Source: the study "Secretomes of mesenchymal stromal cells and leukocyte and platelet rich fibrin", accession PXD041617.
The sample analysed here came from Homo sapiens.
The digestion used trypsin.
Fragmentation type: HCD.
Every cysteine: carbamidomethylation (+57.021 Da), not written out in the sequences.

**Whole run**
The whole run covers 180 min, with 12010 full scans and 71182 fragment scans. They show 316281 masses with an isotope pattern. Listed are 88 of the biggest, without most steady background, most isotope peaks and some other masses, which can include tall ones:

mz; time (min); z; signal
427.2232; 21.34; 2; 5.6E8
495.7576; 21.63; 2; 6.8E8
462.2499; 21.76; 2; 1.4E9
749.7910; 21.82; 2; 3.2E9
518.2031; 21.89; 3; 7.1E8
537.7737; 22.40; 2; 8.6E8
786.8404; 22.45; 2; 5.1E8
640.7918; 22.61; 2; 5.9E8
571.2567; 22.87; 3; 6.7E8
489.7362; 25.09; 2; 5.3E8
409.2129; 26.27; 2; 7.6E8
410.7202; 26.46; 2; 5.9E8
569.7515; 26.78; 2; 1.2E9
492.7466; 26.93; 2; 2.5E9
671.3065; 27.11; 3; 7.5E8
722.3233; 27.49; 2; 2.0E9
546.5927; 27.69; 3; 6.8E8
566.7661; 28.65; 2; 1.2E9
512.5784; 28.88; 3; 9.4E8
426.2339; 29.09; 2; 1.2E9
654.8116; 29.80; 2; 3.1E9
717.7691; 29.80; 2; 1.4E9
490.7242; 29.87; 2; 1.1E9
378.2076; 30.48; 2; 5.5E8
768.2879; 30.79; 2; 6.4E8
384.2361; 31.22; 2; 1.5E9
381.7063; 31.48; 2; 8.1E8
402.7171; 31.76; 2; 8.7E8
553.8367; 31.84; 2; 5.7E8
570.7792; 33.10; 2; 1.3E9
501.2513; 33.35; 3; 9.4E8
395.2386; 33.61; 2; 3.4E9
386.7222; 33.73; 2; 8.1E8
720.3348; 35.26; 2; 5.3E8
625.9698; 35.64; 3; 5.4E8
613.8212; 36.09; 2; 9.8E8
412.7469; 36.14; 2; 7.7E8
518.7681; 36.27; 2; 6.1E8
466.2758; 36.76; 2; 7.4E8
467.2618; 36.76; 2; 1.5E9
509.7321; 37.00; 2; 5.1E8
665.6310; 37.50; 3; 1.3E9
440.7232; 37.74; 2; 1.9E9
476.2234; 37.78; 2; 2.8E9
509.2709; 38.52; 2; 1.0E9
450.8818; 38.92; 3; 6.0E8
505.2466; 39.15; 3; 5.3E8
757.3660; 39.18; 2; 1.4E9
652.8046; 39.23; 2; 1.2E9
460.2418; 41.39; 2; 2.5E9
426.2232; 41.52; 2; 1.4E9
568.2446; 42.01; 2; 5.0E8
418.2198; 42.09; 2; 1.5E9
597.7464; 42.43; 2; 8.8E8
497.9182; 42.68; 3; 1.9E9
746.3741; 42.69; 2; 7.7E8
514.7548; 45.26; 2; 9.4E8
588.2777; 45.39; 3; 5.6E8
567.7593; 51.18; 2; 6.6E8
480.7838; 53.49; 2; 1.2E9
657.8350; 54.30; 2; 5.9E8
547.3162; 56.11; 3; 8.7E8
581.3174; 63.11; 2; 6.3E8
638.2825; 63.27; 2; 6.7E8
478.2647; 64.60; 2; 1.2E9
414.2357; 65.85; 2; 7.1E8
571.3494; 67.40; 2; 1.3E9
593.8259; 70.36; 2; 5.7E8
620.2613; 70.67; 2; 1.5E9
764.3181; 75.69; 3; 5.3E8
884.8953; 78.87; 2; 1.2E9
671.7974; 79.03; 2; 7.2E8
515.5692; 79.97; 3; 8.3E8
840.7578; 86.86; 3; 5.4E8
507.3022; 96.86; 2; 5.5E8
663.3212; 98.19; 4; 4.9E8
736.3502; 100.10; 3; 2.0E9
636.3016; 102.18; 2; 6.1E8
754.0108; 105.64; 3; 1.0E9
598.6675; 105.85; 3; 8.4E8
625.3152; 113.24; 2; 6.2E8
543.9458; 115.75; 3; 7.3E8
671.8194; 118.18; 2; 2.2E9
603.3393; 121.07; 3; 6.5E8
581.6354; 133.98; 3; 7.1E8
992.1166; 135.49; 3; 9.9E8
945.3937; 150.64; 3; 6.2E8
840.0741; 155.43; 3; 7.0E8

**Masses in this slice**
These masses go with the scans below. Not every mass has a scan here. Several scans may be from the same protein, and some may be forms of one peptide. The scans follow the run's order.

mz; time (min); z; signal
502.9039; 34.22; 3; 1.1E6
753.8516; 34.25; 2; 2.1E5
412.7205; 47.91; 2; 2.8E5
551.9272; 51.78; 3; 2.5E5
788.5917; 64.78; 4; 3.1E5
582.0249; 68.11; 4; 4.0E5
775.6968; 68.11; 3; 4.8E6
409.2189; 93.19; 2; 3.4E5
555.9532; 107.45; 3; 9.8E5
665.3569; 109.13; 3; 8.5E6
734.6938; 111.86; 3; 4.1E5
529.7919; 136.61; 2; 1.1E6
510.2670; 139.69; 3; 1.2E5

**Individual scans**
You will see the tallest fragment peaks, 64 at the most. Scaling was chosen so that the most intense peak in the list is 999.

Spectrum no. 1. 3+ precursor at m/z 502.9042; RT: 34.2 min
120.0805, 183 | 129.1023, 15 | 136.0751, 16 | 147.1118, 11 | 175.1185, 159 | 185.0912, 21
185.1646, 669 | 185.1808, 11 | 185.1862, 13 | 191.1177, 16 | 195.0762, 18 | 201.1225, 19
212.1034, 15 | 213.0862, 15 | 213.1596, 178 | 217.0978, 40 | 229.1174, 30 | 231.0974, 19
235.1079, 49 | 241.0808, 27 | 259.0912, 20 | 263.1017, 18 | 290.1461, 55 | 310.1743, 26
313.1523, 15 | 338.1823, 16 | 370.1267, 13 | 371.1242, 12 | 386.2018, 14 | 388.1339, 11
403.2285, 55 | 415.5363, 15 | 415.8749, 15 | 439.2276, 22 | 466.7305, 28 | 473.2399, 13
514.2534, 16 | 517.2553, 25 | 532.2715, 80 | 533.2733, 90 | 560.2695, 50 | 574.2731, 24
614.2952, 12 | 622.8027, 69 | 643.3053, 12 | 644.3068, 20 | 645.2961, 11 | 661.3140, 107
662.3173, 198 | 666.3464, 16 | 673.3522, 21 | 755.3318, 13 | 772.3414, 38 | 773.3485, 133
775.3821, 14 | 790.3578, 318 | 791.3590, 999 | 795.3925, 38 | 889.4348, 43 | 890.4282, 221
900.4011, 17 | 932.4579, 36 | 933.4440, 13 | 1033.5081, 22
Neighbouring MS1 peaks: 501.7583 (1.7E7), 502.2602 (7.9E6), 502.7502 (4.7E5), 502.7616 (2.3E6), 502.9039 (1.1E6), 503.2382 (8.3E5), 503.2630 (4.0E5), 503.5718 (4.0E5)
Best candidate: FDPNTHENLTYR, 99%
From: Plectin (PLEC, Q15149)
Annotation: y1 (175.1185); y2 (338.1823); y3 (439.2276); y5 (666.3464); y6 (795.3925); y7 (932.4579); y7(2+) (466.7305); y8 (1033.5081); y8(2+) (517.2553); y9(2+) (574.2731); y10(2+) (622.8027); y10(3+) (415.5363); b2 (263.1017); y10-NH3(2+) (614.2952); a2 (235.1079); imm. F (120.0805); imm. Y (136.0751); y10(3+) iso1 (415.8749)

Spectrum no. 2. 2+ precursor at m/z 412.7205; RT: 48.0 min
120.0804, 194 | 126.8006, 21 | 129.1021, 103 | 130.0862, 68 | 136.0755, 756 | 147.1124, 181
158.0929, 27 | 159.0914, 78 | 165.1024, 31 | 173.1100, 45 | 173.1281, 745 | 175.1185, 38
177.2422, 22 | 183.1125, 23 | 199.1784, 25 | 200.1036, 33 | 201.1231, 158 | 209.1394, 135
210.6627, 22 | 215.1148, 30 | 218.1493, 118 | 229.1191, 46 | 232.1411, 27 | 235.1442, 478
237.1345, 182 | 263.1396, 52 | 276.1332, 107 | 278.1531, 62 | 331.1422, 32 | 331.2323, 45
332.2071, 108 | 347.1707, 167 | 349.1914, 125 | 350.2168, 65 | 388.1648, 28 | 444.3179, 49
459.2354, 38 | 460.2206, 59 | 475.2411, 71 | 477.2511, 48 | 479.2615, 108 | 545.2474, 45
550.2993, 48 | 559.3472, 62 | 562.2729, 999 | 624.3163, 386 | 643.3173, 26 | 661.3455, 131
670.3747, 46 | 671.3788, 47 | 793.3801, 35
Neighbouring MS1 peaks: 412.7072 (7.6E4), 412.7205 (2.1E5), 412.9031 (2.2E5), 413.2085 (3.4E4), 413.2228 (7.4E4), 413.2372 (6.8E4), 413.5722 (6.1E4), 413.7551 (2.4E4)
Best candidate: SLFQAMK, 99%
From: Plectin (PLEC, Q15149)
Annotation: y1 (147.1124); y2 (278.1531); y3 (349.1914); y4 (477.2511); y5 (624.3163); b2 (201.1231); y1-H2O (129.1021); y1-NH3 (130.0862); y4-H2O (459.2354); y4-NH3 (460.2206); b2-H2O (183.1125); a2 (173.1281); QAM internal (331.1422); FQA internal (347.1707); imm. F (120.0804)

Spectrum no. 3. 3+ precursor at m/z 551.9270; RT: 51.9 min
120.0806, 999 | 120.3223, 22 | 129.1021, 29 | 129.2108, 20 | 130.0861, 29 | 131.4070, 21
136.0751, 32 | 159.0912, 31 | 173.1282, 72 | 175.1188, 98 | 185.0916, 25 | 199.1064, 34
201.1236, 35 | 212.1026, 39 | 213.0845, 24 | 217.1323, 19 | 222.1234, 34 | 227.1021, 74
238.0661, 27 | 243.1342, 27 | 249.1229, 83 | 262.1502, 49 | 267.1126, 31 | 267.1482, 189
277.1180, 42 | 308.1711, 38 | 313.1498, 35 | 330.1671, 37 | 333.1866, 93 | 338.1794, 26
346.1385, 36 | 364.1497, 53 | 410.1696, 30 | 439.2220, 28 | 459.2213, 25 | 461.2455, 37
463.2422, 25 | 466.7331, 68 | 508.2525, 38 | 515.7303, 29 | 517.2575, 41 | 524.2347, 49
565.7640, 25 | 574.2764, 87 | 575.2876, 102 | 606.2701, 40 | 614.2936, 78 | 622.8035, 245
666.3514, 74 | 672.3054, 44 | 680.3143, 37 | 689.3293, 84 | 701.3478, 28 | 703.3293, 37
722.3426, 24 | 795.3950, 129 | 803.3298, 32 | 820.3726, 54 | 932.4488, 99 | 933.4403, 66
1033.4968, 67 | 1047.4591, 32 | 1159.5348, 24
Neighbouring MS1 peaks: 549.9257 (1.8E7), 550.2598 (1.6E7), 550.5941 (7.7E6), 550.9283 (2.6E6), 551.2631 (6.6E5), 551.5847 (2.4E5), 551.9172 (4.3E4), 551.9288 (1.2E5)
Against scan 1, this peptide measures about 147.07 Da heavier. Shared peaks include that scan's y5, y6, y7, y7(2+), y8, y8(2+), y9(2+) and y10(2+). Shifted by that mass: scan 1's b2 to 410.1696 (b3 here).
Best candidate: FFDPNTHENLTYR, 99%
From: Plectin (PLEC, Q15149)
Annotation: y1 (175.1188); y2 (338.1794); y3 (439.2220); y5 (666.3514); y6 (795.3950); y7 (932.4488); y7(2+) (466.7331); y8 (1033.4968); y8(2+) (517.2575); y9(2+) (574.2764); y10(2+) (622.8035); y11(2+) (680.3143); b3 (410.1696); y8-H2O(2+) (508.2525); y9-NH3(2+) (565.7640); y10-NH3(2+) (614.2936); a2 (267.1482); DP-CO internal (185.0916); PN internal (212.1026); DP internal (213.0845); PNT internal (313.1498); imm. F (120.0806); imm. Y (136.0751)

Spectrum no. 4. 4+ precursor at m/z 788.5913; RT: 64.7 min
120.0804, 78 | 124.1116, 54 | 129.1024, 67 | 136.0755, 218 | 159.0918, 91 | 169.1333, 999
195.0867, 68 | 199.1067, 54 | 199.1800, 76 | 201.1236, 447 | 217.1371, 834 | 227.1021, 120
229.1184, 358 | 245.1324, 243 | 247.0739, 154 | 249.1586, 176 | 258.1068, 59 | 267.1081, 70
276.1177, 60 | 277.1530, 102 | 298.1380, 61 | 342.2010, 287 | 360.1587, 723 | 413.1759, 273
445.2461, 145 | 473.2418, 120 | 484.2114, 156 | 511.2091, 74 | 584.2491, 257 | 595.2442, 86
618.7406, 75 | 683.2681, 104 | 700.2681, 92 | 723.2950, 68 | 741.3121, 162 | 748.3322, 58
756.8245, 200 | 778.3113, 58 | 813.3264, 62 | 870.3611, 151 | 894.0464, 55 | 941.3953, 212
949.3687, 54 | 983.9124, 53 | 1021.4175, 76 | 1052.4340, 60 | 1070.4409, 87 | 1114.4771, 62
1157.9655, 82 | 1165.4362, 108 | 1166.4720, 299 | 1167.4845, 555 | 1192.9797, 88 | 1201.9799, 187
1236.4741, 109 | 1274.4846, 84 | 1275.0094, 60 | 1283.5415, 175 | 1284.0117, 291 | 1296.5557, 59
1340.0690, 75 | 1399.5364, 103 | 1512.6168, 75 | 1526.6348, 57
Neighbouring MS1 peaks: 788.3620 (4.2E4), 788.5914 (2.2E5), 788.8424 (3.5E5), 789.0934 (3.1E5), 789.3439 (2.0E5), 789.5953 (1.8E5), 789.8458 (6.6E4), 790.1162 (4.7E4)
Best candidate: LMDILYASEEHEGHTEEPEAEEQAHEQ, 99%
From: Microtubule-associated protein RP/EB family member 2 (MAPRE2, Q15555)
Annotation: y2 (276.1177); y3 (413.1759); y4 (484.2114); y6 (741.3121); y7 (870.3611); y8 (941.3953); y9 (1070.4409); y10 (1167.4845); y10(2+) (584.2491); y11 (1296.5557); y13 (1526.6348); y20(2+) (1166.4720); y21(2+) (1201.9799); y23(2+) (1340.0690); b2 (245.1324); b3 (360.1587); b4 (473.2418); y2-H2O (258.1068); y5-NH3 (595.2442); y6-H2O (723.2950); y9-H2O (1052.4340); y20-NH3(2+) (1157.9655); y21-H2O(2+) (1192.9797); y22-NH3(2+) (1275.0094); b17-H2O(2+) (983.9124); a2 (217.1371); a4 (445.2461); GH internal (195.0867); EP-CO internal (199.1067); DI-CO internal (201.1236); EP internal (227.1021); DI internal (229.1184); MD internal (247.0739); LY-CO internal (249.1586); EH internal (267.1081); LY internal (277.1530); PEA internal (298.1380); DIL internal (342.2010); imm. Y (136.0755)

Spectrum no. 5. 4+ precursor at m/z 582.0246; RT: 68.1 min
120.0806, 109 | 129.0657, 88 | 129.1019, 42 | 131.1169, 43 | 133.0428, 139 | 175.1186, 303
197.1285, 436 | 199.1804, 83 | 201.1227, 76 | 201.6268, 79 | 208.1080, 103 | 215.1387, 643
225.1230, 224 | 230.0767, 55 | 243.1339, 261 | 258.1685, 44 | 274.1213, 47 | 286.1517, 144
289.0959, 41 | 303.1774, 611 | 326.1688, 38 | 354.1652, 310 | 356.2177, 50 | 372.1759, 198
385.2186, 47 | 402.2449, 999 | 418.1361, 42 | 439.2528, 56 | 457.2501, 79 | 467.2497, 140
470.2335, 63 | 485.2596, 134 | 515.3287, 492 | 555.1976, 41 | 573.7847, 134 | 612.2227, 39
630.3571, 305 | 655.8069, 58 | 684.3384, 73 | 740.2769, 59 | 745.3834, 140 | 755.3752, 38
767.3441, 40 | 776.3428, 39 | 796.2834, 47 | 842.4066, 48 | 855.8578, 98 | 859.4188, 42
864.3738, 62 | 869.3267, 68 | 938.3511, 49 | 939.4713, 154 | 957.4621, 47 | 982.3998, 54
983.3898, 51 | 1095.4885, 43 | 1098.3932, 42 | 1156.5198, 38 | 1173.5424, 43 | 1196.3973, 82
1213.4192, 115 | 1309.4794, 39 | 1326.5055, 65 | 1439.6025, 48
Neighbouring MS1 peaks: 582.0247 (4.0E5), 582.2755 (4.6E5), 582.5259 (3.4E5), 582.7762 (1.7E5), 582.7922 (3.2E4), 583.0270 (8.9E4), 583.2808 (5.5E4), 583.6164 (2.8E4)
Best candidate: EIELLCQEHGQENDDLVQR, 99%
From: Microtubule-associated protein RP/EB family member 2 (MAPRE2, Q15555)
Annotation: y1 (175.1186); y2 (303.1774); y3 (402.2449); y3(2+) (201.6268); y4 (515.3287); y4(2+) (258.1685); y5 (630.3571); y6 (745.3834); y7 (859.4188); y10 (1173.5424); y11(2+) (655.8069); y14(2+) (864.3738); b2 (243.1339); b3 (372.1759); b4 (485.2596); y2-NH3 (286.1517); y3-NH3 (385.2186); y7-NH3 (842.4066); y10-NH3 (1156.5198); y14-NH3(2+) (855.8578); b2-H2O (225.1230); b3-H2O (354.1652); b4-H2O (467.2497); a2 (215.1387); ND internal (230.0767); LC internal (274.1213); CQ internal (289.0959); IEL internal (356.2177); CQE internal (418.1361); CQEH internal (555.1976); imm. C(cam) (133.0428)

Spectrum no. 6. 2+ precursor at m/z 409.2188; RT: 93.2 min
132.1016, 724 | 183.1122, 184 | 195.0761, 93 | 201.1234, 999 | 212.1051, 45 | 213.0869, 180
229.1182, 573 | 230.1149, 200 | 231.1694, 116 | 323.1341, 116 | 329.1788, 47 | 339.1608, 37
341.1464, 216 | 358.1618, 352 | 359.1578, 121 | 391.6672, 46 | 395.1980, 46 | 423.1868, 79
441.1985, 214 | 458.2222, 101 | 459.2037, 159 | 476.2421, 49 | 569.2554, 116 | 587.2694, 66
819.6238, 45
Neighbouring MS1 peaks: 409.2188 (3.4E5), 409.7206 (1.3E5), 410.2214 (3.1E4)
Best candidate: DLETQVI, 98%
From: Microtubule-associated protein RP/EB family member 2 (MAPRE2, Q15555)
Annotation: y1 (132.1016); y2 (231.1694); b2 (229.1182); b3 (358.1618); b4 (459.2037); b5 (587.2694); b4-H2O (441.1985); b5-H2O (569.2554); a2 (201.1234); TQ internal (230.1149); TQV internal (329.1788); ETQ-H2O internal (341.1464); ETQ internal (359.1578); ETQV internal (458.2222)

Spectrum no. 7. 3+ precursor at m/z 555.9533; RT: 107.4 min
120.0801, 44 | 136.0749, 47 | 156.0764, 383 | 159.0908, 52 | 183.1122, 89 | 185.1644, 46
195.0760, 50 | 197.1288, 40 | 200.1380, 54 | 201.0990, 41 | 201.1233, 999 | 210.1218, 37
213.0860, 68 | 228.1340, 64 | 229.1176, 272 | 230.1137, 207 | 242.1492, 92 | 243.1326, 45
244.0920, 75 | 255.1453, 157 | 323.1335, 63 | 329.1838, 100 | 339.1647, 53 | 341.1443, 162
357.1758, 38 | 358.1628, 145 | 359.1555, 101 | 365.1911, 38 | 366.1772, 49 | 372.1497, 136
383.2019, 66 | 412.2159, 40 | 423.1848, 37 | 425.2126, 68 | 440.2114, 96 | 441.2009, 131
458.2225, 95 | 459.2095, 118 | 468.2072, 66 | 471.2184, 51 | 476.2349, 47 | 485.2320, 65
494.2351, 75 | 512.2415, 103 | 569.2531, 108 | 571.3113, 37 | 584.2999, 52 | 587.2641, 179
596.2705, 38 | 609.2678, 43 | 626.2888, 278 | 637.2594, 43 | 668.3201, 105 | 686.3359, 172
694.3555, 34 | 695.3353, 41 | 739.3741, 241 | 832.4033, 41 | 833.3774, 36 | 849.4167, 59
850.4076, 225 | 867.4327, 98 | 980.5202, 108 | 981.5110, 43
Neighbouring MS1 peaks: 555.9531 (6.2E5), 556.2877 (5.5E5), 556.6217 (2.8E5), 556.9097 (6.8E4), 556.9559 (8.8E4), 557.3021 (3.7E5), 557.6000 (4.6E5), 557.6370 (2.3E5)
Compared with scan 6, the neutral mass is about 848.42 Da heavier. Shared peaks include scan 6's b2, b3, b4 and b5. Moved by the same mass: scan 6's y1 to 980.5202 (y8 here).
Best candidate: DLETQVIQLNEQVH, 99%
From: Microtubule-associated protein RP/EB family member 2 (MAPRE2, Q15555)
Annotation: y1 (156.0764); y2 (255.1453); y3 (383.2019); y4 (512.2415); y5 (626.2888); y6 (739.3741); y7 (867.4327); y8 (980.5202); b2 (229.1176); b3 (358.1628); b4 (459.2095); b5 (587.2641); b6 (686.3359); y3-H2O (365.1911); y3-NH3 (366.1772); y4-H2O (494.2351); y5-NH3 (609.2678); y7-H2O (849.4167); y7-NH3 (850.4076); y7-H2O(2+) (425.2126); b4-H2O (441.2009); b5-H2O (569.2531); b6-H2O (668.3201); a2 (201.1233); QV-CO internal (200.1380); QV internal (228.1340); TQ internal (230.1137); IQ internal (242.1492); LE internal (243.1326); NE internal (244.0920); TQV internal (329.1838); LNE-H2O internal (339.1647); ETQ-H2O internal (341.1443); LNE internal (357.1758); ETQ internal (359.1555); NEQ internal (372.1497); ETQV internal (458.2225); NEQV internal (471.2184); QLNE internal (485.2320)

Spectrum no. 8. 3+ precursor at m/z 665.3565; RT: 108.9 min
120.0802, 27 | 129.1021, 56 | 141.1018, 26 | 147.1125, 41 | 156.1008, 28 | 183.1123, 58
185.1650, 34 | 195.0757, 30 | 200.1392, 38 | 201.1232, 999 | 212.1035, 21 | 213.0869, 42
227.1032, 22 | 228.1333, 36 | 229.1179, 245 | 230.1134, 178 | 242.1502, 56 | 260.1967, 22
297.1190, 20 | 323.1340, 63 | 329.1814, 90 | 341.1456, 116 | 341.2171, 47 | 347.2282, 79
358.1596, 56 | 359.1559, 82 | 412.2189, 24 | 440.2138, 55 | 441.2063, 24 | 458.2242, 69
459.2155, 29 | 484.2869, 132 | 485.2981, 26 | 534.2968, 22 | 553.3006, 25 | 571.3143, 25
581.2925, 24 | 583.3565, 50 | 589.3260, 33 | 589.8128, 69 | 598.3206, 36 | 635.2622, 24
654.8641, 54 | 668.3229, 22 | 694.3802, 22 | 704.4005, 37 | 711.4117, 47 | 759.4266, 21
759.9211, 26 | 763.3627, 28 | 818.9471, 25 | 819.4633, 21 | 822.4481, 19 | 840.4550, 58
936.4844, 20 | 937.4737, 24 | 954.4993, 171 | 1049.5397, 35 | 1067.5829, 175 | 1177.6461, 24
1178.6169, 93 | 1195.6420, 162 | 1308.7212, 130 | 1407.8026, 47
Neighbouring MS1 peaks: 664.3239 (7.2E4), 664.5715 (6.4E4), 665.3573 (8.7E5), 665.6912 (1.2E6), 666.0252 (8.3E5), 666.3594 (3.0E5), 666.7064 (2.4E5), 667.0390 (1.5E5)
Relative to scan 7, this peptide measures about 328.21 Da heavier. The peaks in common include scan 7's b2 and b3. Shifted by that mass: that scan's y1 to 484.2869 (y4 here), y2 to 583.3565 (y5 here), y3 to 711.4117 (y6 here), y4 to 840.4550 (y7 here), y5 to 954.4993 (y8 here).
Best candidate: DLETQVIQLNEQVHSLK, 99%
From: Microtubule-associated protein RP/EB family member 2 (MAPRE2, Q15555)
Annotation: y1 (147.1125); y2 (260.1967); y3 (347.2282); y4 (484.2869); y5 (583.3565); y6 (711.4117); y7 (840.4550); y8 (954.4993); y9 (1067.5829); y9(2+) (534.2968); y10 (1195.6420); y10(2+) (598.3206); y11 (1308.7212); y11(2+) (654.8641); y12 (1407.8026); y12(2+) (704.4005); y14(2+) (818.9471); b2 (229.1179); b3 (358.1596); y1-H2O (129.1021); y6-NH3 (694.3802); y7-H2O (822.4481); y7-NH3(2+) (412.2189); y8-H2O (936.4844); y8-NH3 (937.4737); y10-NH3 (1178.6169); y10-NH3(2+) (589.8128); y13-H2O(2+) (759.4266); y13-NH3(2+) (759.9211); b6-H2O (668.3229); a2 (201.1232); QV-CO internal (200.1392); TQ-H2O internal (212.1035); QV internal (228.1333); TQ internal (230.1134); IQ internal (242.1502); TQV internal (329.1814); ETQ-H2O internal (341.1456); QVI internal (341.2171); ETQ internal (359.1559); ETQV internal (458.2242)

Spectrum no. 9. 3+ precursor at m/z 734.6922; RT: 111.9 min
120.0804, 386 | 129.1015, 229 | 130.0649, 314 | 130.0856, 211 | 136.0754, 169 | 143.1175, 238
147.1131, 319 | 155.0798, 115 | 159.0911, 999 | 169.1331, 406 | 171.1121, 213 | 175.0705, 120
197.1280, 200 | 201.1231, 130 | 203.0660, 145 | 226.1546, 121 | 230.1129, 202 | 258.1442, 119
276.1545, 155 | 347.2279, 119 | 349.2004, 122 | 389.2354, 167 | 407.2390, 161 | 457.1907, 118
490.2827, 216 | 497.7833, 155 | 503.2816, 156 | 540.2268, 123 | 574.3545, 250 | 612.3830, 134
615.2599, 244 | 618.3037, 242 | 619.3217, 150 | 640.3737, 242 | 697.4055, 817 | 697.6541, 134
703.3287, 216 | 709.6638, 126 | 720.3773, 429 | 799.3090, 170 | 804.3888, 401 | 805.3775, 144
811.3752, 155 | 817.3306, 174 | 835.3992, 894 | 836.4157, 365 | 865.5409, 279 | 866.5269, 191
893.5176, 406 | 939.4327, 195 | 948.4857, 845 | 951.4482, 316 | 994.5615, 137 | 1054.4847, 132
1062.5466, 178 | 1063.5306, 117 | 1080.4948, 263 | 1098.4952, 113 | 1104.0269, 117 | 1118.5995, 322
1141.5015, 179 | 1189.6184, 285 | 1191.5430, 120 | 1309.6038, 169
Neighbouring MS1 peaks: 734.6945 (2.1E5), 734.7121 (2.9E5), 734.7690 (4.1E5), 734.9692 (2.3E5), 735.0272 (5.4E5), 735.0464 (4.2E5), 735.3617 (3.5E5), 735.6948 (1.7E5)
Best candidate: SDPTEETGPVAGILDTETLEK, 99%
From: Plectin (PLEC, Q15149)
Annotation: y1 (147.1131); y2 (276.1545); y3 (389.2354); y4 (490.2827); y5 (619.3217); y6 (720.3773); y7 (835.3992); y8 (948.4857); y10 (1118.5995); y11 (1189.6184); b2 (203.0660); b8 (817.3306); b12 (1141.5015); y1-H2O (129.1015); y1-NH3 (130.0856); y2-H2O (258.1442); b8-H2O (799.3090); a2 (175.0705); PTEE internal (457.1907); PTEETG internal (615.2599)

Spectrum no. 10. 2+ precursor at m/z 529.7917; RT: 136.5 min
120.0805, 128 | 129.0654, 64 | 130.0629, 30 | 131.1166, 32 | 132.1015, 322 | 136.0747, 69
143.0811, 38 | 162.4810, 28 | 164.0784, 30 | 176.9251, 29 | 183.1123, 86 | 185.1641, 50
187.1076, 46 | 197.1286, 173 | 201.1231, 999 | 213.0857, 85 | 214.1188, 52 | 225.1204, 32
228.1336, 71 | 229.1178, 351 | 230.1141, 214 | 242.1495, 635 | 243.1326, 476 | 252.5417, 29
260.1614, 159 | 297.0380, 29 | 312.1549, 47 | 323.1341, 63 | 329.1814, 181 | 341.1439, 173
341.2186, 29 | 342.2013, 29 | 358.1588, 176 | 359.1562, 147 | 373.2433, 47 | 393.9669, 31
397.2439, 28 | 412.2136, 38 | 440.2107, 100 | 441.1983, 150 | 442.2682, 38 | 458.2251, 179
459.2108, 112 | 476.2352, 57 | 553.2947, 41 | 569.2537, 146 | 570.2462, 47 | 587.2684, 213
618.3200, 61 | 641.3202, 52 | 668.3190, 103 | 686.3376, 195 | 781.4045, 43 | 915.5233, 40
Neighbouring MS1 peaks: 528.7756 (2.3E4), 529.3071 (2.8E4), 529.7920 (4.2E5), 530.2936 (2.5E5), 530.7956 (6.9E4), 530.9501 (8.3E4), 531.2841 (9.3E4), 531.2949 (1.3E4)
Against scan 6, the neutral mass is about 241.15 Da heavier. Recurring here: scan 6's b2, b3, b4, b5 and y1.
Best candidate: DLETQVIQL, 99%
From: Microtubule-associated protein RP/EB family member 2 (MAPRE2, Q15555)
Annotation: y1 (132.1015); y2 (260.1614); y3 (373.2433); b2 (229.1178); b3 (358.1588); b4 (459.2108); b5 (587.2684); b6 (686.3376); y2-H2O (242.1495); y2-NH3 (243.1326); b4-H2O (441.1983); b5-H2O (569.2537); b5-NH3 (570.2462); b6-H2O (668.3190); b7-H2O (781.4045); a2 (201.1231); QV internal (228.1336); TQ internal (230.1141); TQV internal (329.1814); ETQ-H2O internal (341.1439); QVI internal (341.2186); ETQ internal (359.1562); TQVI internal (442.2682); ETQV internal (458.2251)

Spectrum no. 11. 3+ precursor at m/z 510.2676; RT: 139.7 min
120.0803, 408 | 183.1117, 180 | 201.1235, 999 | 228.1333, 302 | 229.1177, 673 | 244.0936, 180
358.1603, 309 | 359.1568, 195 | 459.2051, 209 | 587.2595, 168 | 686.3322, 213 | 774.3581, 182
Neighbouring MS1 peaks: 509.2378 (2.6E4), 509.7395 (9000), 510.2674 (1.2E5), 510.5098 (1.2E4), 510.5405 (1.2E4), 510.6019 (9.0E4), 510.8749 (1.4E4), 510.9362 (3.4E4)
Relative to scan 7, this peptide measures about 137.06 Da lighter. Shared peaks include scan 7's b2, b3, b4, b5 and b6.
Best candidate: DLETQVIQLNEQV, 90%
From: Microtubule-associated protein RP/EB family member 2 (MAPRE2, Q15555)
Annotation: b2 (229.1177); b3 (358.1603); b4 (459.2051); b5 (587.2595); b6 (686.3322); y2-H2O (228.1333); a2 (201.1235); NE internal (244.0936); ETQ internal (359.1568)

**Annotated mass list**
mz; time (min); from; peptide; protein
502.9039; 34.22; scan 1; FDPNTHENLTYR; PLEC
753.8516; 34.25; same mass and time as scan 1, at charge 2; FDPNTHENLTYR; PLEC
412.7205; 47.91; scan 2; SLFQAMK; PLEC
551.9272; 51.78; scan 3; FFDPNTHENLTYR; PLEC
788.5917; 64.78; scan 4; LMDILYASEEHEGHTEEPEAEEQAHEQ; MAPRE2
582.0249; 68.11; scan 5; EIELLCQEHGQENDDLVQR; MAPRE2
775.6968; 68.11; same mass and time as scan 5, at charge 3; EIELLCQEHGQENDDLVQR; MAPRE2
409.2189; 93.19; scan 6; DLETQVI; MAPRE2
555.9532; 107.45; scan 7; DLETQVIQLNEQVH; MAPRE2
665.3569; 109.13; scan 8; DLETQVIQLNEQVHSLK; MAPRE2
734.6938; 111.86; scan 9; SDPTEETGPVAGILDTETLEK; PLEC
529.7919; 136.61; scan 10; DLETQVIQL; MAPRE2
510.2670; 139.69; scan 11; DLETQVIQLNEQV; MAPRE2

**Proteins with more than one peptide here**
- Scans 1, 2, 3 and 9: 4 peptides of Plectin (PLEC, Q15149). These scans cover residues 3649-3661, 3918-3924 and 4408-4428 of its 4684 residues.
- Scans 4, 5, 6, 7, 8, 10 and 11: 7 peptides of Microtubule-associated protein RP/EB family member 2 (MAPRE2, Q15555). These scans cover residues 239-255 and 274-319 of its 327 residues.